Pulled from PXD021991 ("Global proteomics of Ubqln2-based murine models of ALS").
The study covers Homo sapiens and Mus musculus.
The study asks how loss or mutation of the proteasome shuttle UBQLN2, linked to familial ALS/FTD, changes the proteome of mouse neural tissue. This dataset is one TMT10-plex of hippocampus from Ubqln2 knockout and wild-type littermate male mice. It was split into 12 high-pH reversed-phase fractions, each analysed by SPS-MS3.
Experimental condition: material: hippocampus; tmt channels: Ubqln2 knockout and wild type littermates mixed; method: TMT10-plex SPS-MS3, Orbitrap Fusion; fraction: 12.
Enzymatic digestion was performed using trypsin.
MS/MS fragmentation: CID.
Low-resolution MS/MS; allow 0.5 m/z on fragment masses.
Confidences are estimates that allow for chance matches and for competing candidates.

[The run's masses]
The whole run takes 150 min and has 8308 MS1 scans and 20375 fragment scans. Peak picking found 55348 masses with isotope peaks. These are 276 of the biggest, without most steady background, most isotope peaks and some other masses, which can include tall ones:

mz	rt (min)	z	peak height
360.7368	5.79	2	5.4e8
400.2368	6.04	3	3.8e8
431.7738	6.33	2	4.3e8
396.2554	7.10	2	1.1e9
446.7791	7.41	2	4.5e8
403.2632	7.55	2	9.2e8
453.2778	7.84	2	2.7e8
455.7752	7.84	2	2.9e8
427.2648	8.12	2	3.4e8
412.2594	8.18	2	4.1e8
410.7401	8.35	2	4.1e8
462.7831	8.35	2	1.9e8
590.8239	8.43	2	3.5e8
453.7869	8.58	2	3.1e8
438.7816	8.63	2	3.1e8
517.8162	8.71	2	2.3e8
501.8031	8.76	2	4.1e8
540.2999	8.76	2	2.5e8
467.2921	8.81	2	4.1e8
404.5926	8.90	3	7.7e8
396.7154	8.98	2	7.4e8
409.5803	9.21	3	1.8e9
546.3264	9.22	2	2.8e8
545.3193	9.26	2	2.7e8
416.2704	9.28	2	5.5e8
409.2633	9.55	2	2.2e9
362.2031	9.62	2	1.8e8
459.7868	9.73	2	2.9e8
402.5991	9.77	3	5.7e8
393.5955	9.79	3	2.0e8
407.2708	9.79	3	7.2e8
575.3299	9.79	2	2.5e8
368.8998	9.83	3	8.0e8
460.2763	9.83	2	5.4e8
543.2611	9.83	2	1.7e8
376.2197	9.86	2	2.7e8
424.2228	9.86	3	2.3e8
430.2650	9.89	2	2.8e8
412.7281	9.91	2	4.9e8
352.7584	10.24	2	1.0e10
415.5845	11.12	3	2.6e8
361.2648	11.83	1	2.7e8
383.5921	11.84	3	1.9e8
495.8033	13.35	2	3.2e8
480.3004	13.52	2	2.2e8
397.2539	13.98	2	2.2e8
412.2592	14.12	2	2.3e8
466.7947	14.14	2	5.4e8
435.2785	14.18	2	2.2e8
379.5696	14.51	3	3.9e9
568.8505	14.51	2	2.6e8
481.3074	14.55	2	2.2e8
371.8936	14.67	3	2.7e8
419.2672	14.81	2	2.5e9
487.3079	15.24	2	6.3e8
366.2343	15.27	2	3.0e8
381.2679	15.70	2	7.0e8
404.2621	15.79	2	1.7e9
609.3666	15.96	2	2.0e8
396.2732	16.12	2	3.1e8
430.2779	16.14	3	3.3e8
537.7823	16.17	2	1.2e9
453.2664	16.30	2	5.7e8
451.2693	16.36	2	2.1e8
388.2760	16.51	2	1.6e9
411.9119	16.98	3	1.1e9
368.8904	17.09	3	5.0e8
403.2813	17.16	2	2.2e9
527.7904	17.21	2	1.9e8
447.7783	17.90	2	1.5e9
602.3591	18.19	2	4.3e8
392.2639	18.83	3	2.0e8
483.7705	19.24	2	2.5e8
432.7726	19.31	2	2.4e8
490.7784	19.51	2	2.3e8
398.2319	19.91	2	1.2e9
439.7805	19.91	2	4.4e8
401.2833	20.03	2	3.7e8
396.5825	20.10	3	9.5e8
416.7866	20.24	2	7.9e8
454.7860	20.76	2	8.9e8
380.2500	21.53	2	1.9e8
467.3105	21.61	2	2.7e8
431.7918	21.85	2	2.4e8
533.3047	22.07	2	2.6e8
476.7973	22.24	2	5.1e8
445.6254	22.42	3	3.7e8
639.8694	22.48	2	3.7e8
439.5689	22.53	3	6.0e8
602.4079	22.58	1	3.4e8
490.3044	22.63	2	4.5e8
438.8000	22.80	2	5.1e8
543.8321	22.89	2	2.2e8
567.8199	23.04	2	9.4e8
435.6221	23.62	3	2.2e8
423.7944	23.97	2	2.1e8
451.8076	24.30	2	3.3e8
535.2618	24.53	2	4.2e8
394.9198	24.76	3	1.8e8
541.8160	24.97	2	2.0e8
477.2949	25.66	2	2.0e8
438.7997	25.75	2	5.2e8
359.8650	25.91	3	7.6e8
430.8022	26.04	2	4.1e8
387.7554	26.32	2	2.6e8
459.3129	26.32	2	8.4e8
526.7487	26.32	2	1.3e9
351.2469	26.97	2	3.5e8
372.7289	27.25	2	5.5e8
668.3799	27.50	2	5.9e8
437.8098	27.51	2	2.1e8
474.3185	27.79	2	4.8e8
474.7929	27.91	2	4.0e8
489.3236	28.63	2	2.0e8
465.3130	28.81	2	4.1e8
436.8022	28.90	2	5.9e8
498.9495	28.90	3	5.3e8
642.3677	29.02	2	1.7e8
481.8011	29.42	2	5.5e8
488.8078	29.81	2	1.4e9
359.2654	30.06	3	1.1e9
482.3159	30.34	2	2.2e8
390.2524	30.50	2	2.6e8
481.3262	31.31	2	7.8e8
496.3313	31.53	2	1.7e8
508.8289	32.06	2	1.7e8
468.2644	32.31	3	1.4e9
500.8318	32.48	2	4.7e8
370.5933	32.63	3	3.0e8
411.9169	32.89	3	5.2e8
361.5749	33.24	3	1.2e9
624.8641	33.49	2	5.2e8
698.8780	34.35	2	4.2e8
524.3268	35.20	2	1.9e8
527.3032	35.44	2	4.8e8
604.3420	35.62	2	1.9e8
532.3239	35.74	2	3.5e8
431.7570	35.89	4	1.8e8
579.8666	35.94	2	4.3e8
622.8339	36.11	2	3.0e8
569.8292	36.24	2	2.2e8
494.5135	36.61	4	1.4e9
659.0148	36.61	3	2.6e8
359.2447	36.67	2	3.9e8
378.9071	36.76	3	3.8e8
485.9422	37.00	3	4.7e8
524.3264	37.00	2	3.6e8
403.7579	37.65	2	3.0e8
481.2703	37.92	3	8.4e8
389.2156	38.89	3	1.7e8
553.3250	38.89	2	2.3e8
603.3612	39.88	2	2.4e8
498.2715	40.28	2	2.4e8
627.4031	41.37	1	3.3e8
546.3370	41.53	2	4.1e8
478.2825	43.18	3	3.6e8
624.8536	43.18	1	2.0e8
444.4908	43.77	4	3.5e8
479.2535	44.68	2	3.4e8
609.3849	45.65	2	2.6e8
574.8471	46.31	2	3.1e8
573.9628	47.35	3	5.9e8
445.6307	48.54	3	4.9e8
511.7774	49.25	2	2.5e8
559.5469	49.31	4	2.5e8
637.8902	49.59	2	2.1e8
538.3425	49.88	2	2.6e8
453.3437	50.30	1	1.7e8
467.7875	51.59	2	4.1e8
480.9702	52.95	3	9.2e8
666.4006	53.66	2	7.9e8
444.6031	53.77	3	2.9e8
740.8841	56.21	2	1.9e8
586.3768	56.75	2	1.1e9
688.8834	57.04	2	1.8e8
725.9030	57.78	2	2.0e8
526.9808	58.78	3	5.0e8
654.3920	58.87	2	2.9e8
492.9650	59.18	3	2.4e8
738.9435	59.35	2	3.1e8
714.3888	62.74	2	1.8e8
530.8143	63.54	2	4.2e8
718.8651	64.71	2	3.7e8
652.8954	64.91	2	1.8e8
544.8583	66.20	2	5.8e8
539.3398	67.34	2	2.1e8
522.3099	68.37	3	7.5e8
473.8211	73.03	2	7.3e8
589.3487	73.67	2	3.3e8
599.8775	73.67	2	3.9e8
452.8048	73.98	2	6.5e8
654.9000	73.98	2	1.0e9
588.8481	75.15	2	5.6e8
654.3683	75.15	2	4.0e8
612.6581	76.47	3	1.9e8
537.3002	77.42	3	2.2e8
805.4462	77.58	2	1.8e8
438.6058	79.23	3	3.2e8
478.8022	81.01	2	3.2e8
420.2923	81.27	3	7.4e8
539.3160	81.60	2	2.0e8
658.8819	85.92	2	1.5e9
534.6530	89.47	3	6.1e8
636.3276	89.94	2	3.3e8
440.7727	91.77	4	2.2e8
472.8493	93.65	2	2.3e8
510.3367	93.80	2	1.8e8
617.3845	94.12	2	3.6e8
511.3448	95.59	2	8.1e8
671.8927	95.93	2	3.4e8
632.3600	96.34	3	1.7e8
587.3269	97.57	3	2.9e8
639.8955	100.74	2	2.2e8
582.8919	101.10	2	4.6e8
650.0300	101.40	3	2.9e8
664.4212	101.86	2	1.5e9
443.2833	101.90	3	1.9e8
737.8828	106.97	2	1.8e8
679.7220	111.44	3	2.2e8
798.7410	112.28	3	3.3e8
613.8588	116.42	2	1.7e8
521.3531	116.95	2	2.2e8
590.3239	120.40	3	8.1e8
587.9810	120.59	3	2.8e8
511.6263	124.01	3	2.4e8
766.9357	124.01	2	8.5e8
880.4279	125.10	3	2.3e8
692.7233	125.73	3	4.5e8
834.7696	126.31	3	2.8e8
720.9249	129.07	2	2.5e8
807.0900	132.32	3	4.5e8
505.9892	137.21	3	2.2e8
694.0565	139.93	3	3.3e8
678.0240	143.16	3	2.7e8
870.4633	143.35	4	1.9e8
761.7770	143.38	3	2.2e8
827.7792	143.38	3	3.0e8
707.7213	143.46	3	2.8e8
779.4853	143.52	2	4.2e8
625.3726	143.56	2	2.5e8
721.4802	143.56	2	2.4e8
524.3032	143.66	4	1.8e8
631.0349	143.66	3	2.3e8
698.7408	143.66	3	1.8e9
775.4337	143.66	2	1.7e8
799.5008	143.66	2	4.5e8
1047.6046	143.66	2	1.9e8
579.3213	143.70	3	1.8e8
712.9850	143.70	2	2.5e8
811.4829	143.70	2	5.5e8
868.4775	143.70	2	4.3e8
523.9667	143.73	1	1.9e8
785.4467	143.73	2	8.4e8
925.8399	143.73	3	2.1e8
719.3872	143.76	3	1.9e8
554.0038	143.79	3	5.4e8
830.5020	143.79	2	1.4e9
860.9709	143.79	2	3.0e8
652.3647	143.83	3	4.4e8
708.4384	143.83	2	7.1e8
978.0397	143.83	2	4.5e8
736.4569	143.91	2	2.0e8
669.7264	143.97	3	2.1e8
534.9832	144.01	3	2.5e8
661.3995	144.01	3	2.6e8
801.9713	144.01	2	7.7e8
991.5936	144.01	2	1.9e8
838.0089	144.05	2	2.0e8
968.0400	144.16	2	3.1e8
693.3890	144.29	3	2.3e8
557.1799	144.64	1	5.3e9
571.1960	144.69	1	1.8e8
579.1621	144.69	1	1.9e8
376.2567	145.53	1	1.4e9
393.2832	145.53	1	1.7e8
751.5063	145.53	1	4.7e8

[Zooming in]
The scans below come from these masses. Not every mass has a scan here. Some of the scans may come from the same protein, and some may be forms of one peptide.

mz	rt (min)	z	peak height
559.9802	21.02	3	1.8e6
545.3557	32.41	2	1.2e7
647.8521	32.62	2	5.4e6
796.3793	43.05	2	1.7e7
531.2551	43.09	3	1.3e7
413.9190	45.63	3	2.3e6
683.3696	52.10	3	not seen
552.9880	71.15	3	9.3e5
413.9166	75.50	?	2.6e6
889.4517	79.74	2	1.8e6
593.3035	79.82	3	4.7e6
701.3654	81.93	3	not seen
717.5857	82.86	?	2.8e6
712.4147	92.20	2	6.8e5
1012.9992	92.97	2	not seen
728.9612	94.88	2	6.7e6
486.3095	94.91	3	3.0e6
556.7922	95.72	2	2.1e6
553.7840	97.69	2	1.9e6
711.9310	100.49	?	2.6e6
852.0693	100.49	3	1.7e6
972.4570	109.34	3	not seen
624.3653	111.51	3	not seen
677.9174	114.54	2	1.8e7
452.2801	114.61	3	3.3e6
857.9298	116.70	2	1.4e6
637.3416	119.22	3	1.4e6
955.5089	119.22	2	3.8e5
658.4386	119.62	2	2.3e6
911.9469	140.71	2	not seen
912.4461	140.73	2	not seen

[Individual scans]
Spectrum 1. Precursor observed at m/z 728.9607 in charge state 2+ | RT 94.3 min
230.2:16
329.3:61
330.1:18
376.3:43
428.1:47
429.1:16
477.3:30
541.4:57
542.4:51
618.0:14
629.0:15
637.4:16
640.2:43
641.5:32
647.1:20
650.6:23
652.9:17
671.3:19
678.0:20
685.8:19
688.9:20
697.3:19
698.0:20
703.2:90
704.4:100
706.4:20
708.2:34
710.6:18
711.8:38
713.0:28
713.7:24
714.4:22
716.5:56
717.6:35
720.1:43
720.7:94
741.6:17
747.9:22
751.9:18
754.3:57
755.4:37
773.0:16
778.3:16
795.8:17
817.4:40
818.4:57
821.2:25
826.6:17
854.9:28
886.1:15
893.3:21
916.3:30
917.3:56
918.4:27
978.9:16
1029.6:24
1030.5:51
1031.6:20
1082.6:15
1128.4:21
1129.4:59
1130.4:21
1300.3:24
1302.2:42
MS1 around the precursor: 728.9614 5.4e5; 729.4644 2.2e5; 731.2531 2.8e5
Peak labels:
mz,ion
376.3,y1
477.3,y2
703.2,y4
817.4,y5
916.3,y6
1029.6,y7
1128.4,y8
329.3,b1
428.1,b2
541.4,b3
640.2,b4
754.3,b5
720.1,precursor-H2O^2
720.7,precursor-NH3^2
429.1,b2+i
Proposed peptide: [TMT6plex]-VVIVNPETK[TMT6plex] 99%

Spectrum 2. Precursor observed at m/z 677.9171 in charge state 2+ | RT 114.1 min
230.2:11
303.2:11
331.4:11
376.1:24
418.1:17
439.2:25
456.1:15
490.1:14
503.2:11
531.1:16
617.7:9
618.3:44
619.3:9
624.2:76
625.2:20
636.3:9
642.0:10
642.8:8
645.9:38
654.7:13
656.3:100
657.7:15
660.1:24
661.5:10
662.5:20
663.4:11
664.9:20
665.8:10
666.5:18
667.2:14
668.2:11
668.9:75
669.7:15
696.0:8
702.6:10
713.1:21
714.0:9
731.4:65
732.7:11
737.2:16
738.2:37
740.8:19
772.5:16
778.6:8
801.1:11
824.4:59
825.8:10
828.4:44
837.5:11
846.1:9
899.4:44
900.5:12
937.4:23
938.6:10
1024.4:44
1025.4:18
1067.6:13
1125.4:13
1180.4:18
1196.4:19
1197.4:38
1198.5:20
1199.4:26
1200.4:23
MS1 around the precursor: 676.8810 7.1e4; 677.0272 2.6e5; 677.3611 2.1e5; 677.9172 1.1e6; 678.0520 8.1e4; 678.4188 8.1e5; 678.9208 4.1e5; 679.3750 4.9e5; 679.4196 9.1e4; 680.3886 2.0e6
Peak labels:
mz,ion
456.1,y4
624.2,y6
737.2,y7
824.4,y8
937.4,y9
1024.4,y10
418.1,b2
531.1,b3
618.3,b4
731.4,b5
828.4,b6
899.4,b7
1067.6,b9
1180.4,b10
439.2,y4-NH3
303.2,a1
503.2,a3
668.9,precursor-H2O^2
619.3,b4+i
625.2,y6+i
900.5,b7+i
938.6,y9+i
1025.4,y10+i
Proposed peptide: [TMT6plex]-TSLSLPAPAIR 99%

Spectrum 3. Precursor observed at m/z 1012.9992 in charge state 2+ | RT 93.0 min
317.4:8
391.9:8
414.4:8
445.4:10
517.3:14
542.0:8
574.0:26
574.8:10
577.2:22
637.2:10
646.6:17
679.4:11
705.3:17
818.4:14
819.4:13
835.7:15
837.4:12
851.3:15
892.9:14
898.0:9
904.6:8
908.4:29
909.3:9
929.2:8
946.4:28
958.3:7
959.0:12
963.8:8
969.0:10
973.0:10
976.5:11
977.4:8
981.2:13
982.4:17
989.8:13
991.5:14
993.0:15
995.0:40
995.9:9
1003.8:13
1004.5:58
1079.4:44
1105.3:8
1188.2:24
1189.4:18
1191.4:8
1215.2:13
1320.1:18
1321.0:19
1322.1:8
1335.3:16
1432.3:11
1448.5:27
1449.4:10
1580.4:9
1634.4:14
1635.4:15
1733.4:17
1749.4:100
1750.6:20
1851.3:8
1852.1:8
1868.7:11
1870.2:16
Peak labels:
mz,ion
577.2,y5
837.4,y7
1079.4,y9
1580.4,y13
574.0,b3
705.3,b4
818.4,b5
946.4,b6
1335.3,b9
1448.5,b10
1749.4,b13
929.2,b6-NH3
1003.8,precursor-H2O^2
1449.4,b10+i
1750.6,b13+i
Proposed peptide: [TMT6plex]-SQEMLQNQFIGEDTR 99%

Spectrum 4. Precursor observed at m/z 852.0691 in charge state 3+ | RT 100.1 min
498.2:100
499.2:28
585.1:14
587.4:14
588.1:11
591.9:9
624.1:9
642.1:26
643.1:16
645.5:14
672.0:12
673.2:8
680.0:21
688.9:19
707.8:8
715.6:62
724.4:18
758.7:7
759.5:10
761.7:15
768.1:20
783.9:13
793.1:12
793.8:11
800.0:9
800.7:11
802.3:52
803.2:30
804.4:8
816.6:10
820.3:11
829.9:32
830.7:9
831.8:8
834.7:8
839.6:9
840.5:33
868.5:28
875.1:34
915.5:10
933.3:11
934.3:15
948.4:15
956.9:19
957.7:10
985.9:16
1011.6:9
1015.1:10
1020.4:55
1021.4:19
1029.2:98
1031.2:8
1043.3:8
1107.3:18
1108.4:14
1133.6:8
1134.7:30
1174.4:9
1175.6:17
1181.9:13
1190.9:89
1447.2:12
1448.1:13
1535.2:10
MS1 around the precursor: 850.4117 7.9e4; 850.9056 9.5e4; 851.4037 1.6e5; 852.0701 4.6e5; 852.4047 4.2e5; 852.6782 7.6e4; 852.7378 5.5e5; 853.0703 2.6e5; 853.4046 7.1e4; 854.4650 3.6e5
Peak labels:
mz,ion
498.2,y4
585.1,y5
642.1,y6
802.3,y7
933.3,y8
1020.4,y9
1107.3,y10
820.3,y15^2
915.5,b6
1043.3,b7
1174.4,b8
688.9,b10^2
724.4,b11^2
956.9,b15^2
1029.2,b17^2
1190.9,b20^2
758.7,b12-H2O^2
499.2,y4+i
803.2,y7+i
1021.4,y9+i
1108.4,y10+i
Proposed peptide: [TMT6plex]-QTNVQDQMDSASSMC[Carbamidomethyl]GSPLIR 99%

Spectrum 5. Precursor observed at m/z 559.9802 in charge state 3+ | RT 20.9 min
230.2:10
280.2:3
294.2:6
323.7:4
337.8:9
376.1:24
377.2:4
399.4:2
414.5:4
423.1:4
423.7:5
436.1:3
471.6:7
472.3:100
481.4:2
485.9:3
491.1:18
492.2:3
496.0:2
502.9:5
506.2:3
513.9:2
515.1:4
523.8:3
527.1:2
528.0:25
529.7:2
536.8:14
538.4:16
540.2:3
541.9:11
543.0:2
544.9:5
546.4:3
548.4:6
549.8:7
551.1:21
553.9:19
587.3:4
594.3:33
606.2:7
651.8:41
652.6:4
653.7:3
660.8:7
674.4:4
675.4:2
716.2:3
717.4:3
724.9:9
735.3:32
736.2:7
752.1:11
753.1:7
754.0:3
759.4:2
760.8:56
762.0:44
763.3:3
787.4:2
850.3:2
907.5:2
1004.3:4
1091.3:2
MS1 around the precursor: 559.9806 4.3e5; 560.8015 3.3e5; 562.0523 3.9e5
Peak labels:
mz,ion
376.1,y1
491.1,y2
606.2,y3
735.3,y4
850.3,y5
907.5,y6
1004.3,y7
502.9,y7^2
1091.3,y8
546.4,y8^2
587.3,b1
674.4,b2
337.8,b2^2
472.3,b5^2
536.8,b6^2
594.3,b7^2
651.8,b8^2
553.9,precursor-H2O^3
377.2,y1+i
492.2,y2+i
675.4,b2+i
736.2,y4+i
Proposed peptide: [TMT6plex]-K[TMT6plex]SPGDEDDK[TMT6plex] 99%

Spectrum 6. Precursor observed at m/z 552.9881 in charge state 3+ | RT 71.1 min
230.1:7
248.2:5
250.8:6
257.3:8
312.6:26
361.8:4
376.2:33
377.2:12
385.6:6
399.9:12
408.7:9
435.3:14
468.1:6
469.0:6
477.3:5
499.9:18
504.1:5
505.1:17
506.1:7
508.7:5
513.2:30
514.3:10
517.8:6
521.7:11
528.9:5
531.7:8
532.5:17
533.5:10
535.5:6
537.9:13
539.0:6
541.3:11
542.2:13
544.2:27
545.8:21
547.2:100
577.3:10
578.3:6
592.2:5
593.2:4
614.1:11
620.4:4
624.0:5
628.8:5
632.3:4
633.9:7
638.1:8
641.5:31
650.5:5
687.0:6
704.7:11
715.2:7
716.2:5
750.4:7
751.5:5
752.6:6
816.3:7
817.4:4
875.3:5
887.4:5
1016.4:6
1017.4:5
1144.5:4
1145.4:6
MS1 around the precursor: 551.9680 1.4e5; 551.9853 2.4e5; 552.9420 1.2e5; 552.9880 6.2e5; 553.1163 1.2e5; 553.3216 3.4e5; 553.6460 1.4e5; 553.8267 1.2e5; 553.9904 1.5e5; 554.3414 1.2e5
Peak labels:
mz,ion
376.2,y1
513.2,y2
257.3,y2^2
577.3,y8^2
505.1,b2
816.3,b5
408.7,b5^2
887.4,b6
1016.4,b7
1144.5,b8
399.9,b5-H2O^2
435.3,b6-H2O^2
499.9,b7-H2O^2
477.3,a2
641.5,b9^2 or y3
547.2,precursor-H2O^3
506.1,b2+i
514.3,y2+i
817.4,b5+i
Proposed peptide: [TMT6plex]-FQPLTAEQHK[TMT6plex] 99%

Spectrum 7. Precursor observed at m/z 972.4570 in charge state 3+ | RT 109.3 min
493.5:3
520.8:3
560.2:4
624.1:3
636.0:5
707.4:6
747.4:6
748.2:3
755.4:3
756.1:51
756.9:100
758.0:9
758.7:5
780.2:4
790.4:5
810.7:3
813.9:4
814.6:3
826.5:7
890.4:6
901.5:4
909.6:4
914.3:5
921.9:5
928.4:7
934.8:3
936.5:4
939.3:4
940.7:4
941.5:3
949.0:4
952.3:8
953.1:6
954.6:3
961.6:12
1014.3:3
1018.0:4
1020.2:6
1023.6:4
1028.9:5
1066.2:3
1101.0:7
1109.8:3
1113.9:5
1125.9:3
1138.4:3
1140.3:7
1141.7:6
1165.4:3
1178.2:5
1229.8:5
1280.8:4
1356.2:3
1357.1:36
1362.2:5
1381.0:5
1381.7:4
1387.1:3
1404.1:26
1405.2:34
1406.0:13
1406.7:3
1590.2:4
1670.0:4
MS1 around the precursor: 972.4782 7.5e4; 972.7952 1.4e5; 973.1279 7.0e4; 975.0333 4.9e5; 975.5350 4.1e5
Peak labels: none
Proposed peptide: none found

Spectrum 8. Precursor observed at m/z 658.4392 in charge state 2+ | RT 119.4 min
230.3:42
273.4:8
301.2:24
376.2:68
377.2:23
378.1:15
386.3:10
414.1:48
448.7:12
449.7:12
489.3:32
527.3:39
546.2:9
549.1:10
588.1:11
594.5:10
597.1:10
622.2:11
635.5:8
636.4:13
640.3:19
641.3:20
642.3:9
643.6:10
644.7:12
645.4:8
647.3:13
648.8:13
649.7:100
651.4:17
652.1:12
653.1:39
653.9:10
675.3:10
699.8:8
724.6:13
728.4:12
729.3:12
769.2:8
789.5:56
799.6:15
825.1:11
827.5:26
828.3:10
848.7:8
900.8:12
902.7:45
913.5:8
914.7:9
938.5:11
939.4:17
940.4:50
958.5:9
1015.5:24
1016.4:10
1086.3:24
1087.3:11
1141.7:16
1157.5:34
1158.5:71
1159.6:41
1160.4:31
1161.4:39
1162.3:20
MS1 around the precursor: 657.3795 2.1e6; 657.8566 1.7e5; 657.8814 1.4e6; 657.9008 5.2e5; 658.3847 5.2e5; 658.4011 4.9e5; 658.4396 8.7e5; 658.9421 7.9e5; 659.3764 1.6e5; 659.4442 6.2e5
Peak labels:
mz,ion
376.2,y1
489.3,y2
588.1,y3
675.3,y4
789.5,y5
902.7,y6
1015.5,y7
301.2,b1
414.1,b2
527.3,b3
641.3,b4
728.4,b5
827.5,b6
940.4,b7
273.4,a1
386.3,a2 or y5-H2O^2
649.7,precursor-H2O^2
377.2,y1+i
642.3,b4+i
828.3,b6+i
1016.4,y7+i
Proposed peptide: [TMT6plex]-ALINSVIK[TMT6plex] 99%

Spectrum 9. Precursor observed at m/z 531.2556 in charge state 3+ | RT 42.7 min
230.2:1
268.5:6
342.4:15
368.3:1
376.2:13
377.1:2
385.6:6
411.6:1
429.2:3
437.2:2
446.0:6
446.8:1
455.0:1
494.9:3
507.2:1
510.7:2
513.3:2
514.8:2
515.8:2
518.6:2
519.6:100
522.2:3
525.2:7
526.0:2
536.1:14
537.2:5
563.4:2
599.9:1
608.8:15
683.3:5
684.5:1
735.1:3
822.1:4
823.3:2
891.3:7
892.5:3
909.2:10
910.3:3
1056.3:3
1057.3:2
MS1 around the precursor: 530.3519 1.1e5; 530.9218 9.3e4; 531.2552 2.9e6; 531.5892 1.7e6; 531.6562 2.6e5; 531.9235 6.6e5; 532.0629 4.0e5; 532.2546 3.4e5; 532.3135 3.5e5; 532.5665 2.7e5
Peak labels:
mz,ion
376.2,y1
536.1,y2
268.5,y2^2
683.3,y3
342.4,y3^2
385.6,y4^2
429.2,y5^2
735.1,b4
822.1,b5
909.2,b6
1056.3,b7
608.8,b8^2
891.3,b6-H2O
446.0,b6-H2O^2
519.6,b7-H2O^2
525.2,precursor-H2O^3
377.1,y1+i
537.2,y2+i
823.3,b5+i
910.3,b6+i
1057.3,b7+i
Proposed peptide: [TMT6plex]-TC[Carbamidomethyl]DESSFC[Carbamidomethyl]K[TMT6plex] 99%

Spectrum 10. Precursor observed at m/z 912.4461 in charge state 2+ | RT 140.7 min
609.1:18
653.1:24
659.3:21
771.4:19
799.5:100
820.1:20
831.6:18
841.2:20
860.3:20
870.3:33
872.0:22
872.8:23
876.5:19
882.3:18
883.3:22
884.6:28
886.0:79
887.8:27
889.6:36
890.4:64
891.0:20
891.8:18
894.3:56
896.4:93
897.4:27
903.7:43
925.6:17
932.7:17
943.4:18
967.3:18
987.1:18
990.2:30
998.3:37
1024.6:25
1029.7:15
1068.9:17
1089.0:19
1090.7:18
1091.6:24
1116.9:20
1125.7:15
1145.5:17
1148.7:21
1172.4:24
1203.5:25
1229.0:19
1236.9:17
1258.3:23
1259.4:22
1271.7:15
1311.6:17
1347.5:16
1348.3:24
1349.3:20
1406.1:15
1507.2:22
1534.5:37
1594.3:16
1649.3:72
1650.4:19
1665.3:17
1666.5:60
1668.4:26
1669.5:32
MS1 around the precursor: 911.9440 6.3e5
Peak labels:
mz,ion
967.3,y9
1024.6,y10
1258.3,y12
799.5,b5
943.4,b7
1090.7,b8
771.4,a5
903.7,precursor-NH3^2
1259.4,y12+i
Proposed peptide: [TMT6plex]-STFSFGSFSGLGEDR via the M+1 peak 55%; or anything else 45%

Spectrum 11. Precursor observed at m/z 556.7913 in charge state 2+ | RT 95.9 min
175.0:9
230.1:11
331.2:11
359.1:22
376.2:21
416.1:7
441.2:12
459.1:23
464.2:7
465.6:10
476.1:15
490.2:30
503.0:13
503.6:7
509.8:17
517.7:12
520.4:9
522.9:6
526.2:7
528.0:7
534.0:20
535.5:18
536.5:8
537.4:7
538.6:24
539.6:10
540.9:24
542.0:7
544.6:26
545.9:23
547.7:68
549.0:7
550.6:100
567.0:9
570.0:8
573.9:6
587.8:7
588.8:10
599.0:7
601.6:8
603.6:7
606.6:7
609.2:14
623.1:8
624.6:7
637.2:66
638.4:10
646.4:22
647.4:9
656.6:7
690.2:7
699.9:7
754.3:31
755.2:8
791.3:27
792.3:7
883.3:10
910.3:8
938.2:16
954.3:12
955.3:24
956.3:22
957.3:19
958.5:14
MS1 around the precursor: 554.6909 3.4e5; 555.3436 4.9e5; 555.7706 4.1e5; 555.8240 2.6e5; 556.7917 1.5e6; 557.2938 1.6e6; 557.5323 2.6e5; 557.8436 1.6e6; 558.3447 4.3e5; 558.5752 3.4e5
Peak labels:
mz,ion
175.0,y1
476.1,y4
754.3,y6
359.1,b1
490.2,b2
637.2,b3
791.3,b5
938.2,b6
609.2,a3
910.3,a6
547.7,precursor-H2O^2
638.4,b3+i
755.2,y6+i
792.3,b5+i
Proposed peptide: [TMT6plex]-EMFPGFR 95%

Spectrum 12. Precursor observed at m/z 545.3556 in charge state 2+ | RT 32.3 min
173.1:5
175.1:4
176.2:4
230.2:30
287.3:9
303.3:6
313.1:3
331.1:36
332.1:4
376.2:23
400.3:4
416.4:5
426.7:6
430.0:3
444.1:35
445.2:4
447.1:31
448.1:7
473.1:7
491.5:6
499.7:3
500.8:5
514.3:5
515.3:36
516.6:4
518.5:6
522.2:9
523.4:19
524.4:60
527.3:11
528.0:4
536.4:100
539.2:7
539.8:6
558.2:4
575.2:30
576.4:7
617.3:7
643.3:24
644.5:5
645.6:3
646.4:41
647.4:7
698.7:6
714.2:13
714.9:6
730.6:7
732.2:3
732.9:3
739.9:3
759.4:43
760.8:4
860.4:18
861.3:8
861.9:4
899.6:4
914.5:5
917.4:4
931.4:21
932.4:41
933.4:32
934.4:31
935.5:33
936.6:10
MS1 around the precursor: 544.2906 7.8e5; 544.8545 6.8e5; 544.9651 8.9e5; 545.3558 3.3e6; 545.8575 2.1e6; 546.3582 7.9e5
Peak labels: none
Proposed peptide: unknown

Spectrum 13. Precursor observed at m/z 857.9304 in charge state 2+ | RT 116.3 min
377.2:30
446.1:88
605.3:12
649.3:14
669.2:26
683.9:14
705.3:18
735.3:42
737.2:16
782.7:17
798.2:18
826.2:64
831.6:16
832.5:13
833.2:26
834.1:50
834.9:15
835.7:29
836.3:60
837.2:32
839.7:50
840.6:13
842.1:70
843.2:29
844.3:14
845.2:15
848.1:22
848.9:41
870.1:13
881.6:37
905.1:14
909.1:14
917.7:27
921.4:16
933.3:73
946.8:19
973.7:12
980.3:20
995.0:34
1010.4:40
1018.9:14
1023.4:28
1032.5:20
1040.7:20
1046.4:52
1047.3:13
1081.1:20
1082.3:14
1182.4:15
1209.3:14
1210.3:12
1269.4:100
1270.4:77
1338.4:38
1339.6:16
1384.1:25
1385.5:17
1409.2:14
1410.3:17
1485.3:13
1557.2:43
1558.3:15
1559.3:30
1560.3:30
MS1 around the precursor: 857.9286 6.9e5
Peak labels:
mz,ion
377.2,y3
669.2,y5
881.6,y7
1010.4,y8
1182.4,y10
1269.4,y11
446.1,b2
705.3,b5
834.1,b6
933.3,b7
1046.4,b8
1338.4,b10
848.9,precursor-H2O^2
1047.3,b8+i
1270.4,y11+i
1339.6,b10+i
Proposed peptide: [TMT6plex]-TDSTAEVIYEAMR 99%

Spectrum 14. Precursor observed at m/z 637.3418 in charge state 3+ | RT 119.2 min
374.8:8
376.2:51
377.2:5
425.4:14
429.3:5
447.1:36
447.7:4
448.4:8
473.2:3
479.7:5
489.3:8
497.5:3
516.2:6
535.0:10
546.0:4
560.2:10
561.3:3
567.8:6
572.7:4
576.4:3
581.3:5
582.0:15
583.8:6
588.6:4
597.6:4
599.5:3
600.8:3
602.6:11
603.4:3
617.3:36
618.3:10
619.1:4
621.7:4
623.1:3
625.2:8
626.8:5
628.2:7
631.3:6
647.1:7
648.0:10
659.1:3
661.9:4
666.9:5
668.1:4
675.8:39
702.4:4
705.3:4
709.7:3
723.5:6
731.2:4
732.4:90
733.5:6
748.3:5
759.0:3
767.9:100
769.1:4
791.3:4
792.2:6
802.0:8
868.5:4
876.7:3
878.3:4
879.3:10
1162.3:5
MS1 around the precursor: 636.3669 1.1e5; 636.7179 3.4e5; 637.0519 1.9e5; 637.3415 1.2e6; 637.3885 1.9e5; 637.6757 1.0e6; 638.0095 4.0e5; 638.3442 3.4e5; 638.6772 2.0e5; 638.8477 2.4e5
Peak labels:
mz,ion
376.2,y1
447.1,y2
560.2,y3
617.3,y4
748.3,y5
516.2,y7^2
489.3,b3
792.2,b6
879.3,b7
1162.3,b9
582.0,b9^2
675.8,b11^2
732.4,b12^2
767.9,b13^2
377.2,y1+i
561.3,y3+i
618.3,y4+i
Proposed peptide: [TMT6plex]-TSASTDSPWMGLAK[TMT6plex] 99%

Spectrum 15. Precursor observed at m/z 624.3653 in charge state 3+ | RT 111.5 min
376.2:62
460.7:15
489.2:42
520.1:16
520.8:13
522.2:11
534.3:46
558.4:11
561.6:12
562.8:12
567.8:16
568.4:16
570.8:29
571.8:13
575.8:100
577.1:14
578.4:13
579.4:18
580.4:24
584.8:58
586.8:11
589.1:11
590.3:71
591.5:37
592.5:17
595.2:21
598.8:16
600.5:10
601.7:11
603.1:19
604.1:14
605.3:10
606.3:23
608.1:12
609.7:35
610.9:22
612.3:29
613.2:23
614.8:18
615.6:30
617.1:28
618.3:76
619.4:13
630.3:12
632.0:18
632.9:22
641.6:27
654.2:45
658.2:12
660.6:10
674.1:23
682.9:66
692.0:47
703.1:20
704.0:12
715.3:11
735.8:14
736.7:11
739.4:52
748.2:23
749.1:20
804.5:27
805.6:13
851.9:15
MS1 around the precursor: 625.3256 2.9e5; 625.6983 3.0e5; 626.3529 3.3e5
Peak labels:
mz,ion
376.2,y1
489.2,y2
590.3,y3
804.5,y5
595.2,b3
460.7,b7^2
534.3,b8^2
584.8,b9^2
692.0,b11^2
575.8,b9-H2O^2
682.9,b11-H2O^2
739.4,b12-H2O^2
618.3,precursor-H2O^3
805.6,y5+i
Proposed peptide: [TMT6plex]-VHEPGNGFTLTIK[TMT6plex] 50%; or [TMT6plex]-VHEPGNGFTITIK[TMT6plex] 50%

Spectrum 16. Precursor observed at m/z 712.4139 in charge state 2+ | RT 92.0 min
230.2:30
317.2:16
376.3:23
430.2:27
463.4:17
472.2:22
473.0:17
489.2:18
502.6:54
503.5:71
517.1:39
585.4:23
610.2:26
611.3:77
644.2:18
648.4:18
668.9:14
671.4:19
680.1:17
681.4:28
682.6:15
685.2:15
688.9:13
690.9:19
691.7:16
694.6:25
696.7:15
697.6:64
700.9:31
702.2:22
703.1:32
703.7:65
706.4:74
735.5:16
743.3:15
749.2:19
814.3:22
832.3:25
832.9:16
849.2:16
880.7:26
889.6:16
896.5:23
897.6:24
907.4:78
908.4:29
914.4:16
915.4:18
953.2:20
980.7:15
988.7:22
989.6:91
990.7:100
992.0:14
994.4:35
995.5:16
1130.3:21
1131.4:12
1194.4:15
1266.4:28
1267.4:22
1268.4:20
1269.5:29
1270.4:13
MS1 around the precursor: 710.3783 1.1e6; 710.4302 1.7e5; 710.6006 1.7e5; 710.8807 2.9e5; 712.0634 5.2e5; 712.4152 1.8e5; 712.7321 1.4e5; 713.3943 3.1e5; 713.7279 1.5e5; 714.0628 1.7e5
Peak labels:
mz,ion
376.3,y1
463.4,y2
610.2,y3
681.4,y4
907.4,y6
994.4,y7
317.2,b1
430.2,b2
517.1,b3
743.3,b5
814.3,b6
489.2,a3
703.7,precursor-H2O^2
908.4,y6+i
995.5,y7+i
Proposed peptide: [TMT6plex]-SLSPEAFSK[TMT6plex] 99%

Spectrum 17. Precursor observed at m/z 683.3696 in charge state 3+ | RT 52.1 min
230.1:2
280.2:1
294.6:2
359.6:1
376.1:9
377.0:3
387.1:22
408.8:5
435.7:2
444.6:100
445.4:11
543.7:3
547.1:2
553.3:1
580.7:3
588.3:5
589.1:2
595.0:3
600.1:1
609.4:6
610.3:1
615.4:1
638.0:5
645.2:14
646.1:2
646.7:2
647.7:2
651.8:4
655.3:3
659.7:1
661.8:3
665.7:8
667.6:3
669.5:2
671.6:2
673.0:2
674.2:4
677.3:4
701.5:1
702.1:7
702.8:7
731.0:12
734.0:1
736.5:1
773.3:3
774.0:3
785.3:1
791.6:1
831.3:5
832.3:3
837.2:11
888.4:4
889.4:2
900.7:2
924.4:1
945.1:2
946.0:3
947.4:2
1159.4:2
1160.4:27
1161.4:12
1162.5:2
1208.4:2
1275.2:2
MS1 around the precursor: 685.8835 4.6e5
Peak labels:
mz,ion
376.1,y1
588.3,y3
645.2,y4
831.3,y6
1160.4,y9
580.7,y9^2
773.3,b3
387.1,b3^2
888.4,b4
444.6,b4^2
543.7,b6^2
609.4,b7^2
702.1,b9^2
731.0,b10^2
837.2,b12^2
677.3,precursor-H2O^3
377.0,y1+i
589.1,y3+i
646.1,y4+i
832.3,y6+i
889.4,b4+i
1161.4,y9+i
Proposed peptide: [TMT6plex]-K[TMT6plex]ADDPTMGEGPDK[TMT6plex] 99%

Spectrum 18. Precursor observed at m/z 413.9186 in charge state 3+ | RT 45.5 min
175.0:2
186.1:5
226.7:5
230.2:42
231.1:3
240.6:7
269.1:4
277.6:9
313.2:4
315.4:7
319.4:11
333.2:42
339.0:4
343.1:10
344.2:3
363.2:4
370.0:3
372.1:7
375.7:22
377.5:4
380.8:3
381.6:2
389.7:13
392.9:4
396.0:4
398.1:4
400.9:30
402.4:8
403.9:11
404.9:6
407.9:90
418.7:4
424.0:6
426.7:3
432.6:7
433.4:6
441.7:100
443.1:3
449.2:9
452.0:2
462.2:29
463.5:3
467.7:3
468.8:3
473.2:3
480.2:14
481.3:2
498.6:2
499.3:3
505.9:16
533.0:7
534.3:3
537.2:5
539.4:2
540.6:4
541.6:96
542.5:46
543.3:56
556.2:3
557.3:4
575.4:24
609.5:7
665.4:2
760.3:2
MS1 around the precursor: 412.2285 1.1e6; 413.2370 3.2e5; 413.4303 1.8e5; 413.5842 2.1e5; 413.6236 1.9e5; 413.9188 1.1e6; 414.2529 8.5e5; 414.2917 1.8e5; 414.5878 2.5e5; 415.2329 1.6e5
Peak labels:
mz,ion
175.0,y1
462.2,y4
575.4,y5
760.3,y7
449.2,y8^2
343.1,b1
480.2,b2
537.2,b3
665.4,b4
333.2,b4^2
389.7,b5^2
407.9,precursor-H2O^3
481.3,b2+i
Proposed peptide: [TMT6plex]-LHGQLSSLR 98%

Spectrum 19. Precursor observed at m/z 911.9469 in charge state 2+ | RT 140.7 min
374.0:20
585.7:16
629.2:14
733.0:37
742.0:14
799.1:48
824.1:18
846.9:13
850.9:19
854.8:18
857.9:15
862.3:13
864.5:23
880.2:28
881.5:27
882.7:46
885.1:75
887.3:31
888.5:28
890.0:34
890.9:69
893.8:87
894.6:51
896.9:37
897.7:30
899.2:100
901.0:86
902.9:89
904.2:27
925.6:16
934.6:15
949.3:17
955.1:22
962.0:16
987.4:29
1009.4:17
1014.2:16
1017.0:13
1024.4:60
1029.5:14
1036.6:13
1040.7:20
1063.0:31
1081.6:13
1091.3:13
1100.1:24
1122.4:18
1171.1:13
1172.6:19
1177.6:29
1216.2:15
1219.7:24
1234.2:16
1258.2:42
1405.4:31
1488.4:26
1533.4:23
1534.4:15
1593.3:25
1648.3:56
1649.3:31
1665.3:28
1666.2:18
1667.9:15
Peak labels:
mz,ion
733.0,y7
880.2,y8
1024.4,y10
1171.1,y11
1258.2,y12
1405.4,y13
799.1,b5
1177.6,b9
1234.2,b10
1533.4,b13
1488.4,y14-H2O
1216.2,b10-H2O
902.9,precursor-H2O^2
1534.4,b13+i
Proposed peptide: [TMT6plex]-STFSFGSFSGLGEDR 80%; or anything else 20%

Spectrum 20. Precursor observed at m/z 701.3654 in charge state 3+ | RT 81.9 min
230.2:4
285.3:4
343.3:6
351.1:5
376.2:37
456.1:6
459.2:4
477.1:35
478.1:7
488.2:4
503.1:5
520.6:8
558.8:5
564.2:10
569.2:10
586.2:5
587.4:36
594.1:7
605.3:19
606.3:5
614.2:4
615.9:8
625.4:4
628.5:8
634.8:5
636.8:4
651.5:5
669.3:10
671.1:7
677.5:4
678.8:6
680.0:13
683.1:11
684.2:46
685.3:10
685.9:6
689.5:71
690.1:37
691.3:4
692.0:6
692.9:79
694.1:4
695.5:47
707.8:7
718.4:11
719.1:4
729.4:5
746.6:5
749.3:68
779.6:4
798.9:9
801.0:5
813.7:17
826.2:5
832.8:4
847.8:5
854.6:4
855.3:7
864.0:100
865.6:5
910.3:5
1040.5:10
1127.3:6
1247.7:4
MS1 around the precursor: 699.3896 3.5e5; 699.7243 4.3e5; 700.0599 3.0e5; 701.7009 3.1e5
Peak labels:
mz,ion
376.2,y1
477.1,y2
605.3,y3
718.4,y4
1040.5,b6
520.6,b6^2
564.2,b7^2
692.9,b9^2
749.3,b10^2
813.7,b11^2
864.0,b12^2
459.2,y2-H2O
798.9,y11-H2O^2
695.5,precursor-H2O^3
478.1,y2+i
606.3,y3+i
Proposed peptide: [TMT6plex]-EEFYNQSQELQTK[TMT6plex] 99%

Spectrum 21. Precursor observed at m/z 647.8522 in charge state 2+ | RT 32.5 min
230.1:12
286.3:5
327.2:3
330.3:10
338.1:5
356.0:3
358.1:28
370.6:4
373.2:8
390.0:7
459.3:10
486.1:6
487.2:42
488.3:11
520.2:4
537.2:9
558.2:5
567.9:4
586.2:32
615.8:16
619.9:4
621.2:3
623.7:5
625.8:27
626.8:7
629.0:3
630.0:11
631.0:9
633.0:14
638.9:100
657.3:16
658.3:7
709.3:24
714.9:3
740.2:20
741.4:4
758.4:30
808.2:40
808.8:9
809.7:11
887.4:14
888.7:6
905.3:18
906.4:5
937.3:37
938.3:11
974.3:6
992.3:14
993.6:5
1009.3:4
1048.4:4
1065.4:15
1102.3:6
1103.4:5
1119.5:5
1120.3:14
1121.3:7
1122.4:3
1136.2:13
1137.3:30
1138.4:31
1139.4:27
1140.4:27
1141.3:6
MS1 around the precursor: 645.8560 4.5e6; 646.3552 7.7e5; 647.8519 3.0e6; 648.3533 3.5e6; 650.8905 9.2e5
Peak labels:
mz,ion
390.0,y3
537.2,y4
709.3,y6
808.2,y7
937.3,y8
358.1,b1
487.2,b2
586.2,b3
657.3,b4
758.4,b5
905.3,b6
992.3,b7
1120.3,b8
373.2,y3-NH3
520.2,y4-NH3
740.2,b5-H2O
887.4,b6-H2O
974.3,b7-H2O
1102.3,b8-H2O
330.3,a1
459.3,a2
558.2,a3
638.9,precursor-H2O^2
488.3,b2+i
658.3,b4+i
906.4,b6+i
938.3,y8+i
1121.3,b8+i
Proposed peptide: [TMT6plex]-QEVATFSQR 99%

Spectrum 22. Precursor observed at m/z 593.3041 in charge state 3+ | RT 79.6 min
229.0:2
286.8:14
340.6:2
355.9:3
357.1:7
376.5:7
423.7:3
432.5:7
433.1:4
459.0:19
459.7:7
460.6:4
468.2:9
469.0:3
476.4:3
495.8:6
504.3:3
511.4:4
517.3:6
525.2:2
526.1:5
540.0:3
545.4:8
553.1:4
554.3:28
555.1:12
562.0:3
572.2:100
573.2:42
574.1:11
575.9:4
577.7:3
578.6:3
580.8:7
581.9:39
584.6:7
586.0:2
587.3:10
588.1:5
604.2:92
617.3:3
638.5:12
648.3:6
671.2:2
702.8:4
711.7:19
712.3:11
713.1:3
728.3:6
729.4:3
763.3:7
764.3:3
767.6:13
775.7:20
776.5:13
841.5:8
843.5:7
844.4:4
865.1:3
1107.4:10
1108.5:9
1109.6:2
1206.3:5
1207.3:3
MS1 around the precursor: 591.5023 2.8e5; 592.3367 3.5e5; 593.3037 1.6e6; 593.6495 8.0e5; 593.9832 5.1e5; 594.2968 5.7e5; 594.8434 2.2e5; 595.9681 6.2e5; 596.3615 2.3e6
Peak labels:
mz,ion
572.2,y5
286.8,y5^2
671.2,y6
728.3,y7
843.5,y8
517.3,b3
648.3,b4
763.3,b5
468.2,b7^2
1107.4,b9
604.2,b10^2
554.3,b9^2 or y5-H2O
587.3,precursor-H2O^3
573.2,y5+i
729.4,y7+i
764.3,b5+i
844.4,y8+i
1108.5,b9+i
Proposed peptide: [TMT6plex]-SSLMDTADGVPVNSR 99%

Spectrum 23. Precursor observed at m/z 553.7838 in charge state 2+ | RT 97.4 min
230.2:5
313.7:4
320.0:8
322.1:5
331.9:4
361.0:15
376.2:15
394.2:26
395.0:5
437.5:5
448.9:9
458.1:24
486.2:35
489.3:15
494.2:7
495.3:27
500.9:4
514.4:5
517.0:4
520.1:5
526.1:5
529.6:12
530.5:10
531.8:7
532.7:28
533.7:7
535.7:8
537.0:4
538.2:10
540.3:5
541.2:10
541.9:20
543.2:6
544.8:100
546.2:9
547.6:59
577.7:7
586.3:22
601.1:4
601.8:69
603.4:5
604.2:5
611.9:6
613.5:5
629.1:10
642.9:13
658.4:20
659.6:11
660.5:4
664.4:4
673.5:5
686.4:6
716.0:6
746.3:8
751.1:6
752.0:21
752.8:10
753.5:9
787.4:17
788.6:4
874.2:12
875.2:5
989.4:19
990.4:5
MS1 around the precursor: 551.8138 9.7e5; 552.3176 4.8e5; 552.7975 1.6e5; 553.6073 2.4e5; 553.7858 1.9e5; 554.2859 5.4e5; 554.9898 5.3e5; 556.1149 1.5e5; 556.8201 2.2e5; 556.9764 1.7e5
Peak labels:
mz,ion
320.0,y3
448.9,y4
746.3,y7
361.0,b1
458.1,b2
658.4,b4
787.4,b5
874.2,b6
989.4,b7
544.8,precursor-H2O^2
788.6,b5+i
875.2,b6+i
990.4,b7+i
Proposed peptide: [TMT6plex]-MPSIESDV 90%

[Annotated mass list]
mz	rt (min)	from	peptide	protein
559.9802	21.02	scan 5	[TMT6plex]-K[TMT6plex]SPGDEDDK[TMT6plex]	Hdgfl3
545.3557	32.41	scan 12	unknown	-
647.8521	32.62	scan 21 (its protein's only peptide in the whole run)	[TMT6plex]-QEVATFSQR	Ica1l (rests on one peptide)
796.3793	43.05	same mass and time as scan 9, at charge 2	[TMT6plex]-TC[Carbamidomethyl]DESSFC[Carbamidomethyl]K[TMT6plex]	Ganab
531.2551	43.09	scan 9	[TMT6plex]-TC[Carbamidomethyl]DESSFC[Carbamidomethyl]K[TMT6plex]	Ganab
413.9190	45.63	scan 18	[TMT6plex]-LHGQLSSLR	Agap2
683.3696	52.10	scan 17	[TMT6plex]-K[TMT6plex]ADDPTMGEGPDK[TMT6plex]	Stxbp1
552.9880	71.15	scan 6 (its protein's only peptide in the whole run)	[TMT6plex]-FQPLTAEQHK[TMT6plex]	Tmem59l (rests on one peptide)
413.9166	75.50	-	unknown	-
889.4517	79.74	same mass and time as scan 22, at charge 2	[TMT6plex]-SSLMDTADGVPVNSR	Dip2b
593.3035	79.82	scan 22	[TMT6plex]-SSLMDTADGVPVNSR	Dip2b
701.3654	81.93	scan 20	[TMT6plex]-EEFYNQSQELQTK[TMT6plex]	Tsc1
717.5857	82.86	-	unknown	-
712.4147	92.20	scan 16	[TMT6plex]-SLSPEAFSK[TMT6plex]	Unc80
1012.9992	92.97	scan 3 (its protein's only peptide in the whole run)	[TMT6plex]-SQEMLQNQFIGEDTR	Bmpr2 (rests on one peptide)
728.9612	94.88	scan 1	[TMT6plex]-VVIVNPETK[TMT6plex]	Dip2b
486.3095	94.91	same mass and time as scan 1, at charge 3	[TMT6plex]-VVIVNPETK[TMT6plex]	Dip2b
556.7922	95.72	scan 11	[TMT6plex]-EMFPGFR	Snx16
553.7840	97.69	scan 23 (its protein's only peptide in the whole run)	[TMT6plex]-MPSIESDV	Grin2a (rests on one peptide)
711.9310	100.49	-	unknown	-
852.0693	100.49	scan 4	[TMT6plex]-QTNVQDQMDSASSMC[Carbamidomethyl]GSPLIR	Snx16
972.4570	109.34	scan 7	unknown	-
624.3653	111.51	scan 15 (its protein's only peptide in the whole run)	[TMT6plex]-VHEPGNGFTLTIK[TMT6plex] (I or L uncertain)	Crhbp (rests on one peptide)
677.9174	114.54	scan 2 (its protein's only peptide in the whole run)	[TMT6plex]-TSLSLPAPAIR	Plpp3 (rests on one peptide)
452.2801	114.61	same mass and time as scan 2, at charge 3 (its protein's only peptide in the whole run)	[TMT6plex]-TSLSLPAPAIR	Plpp3 (rests on one peptide)
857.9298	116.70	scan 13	[TMT6plex]-TDSTAEVIYEAMR	Appl2
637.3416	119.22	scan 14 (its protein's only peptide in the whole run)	[TMT6plex]-TSASTDSPWMGLAK[TMT6plex]	Zfyve1 (rests on one peptide)
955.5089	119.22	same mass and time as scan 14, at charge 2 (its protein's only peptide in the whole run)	[TMT6plex]-TSASTDSPWMGLAK[TMT6plex]	Zfyve1 (rests on one peptide)
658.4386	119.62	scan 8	[TMT6plex]-ALINSVIK[TMT6plex]	Lyst
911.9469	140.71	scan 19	[TMT6plex]-STFSFGSFSGLGEDR (uncertain)	Unc80, if the peptide is right
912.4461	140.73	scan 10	[TMT6plex]-STFSFGSFSGLGEDR via the M+1 peak (uncertain)	Unc80, if the peptide is right

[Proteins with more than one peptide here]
- Scans 1 and 22: 2 peptides of Disco-interacting protein 2 homolog B (Dip2b, Q3UH60). These scans cover residues 255-269 and 1372-1380 of its 1574 residues.
- Scans 4 and 11: 2 peptides of Sorting nexin-16 (Snx16, Q8C080). These scans cover residues 54-74 and 157-163 of its 344 residues.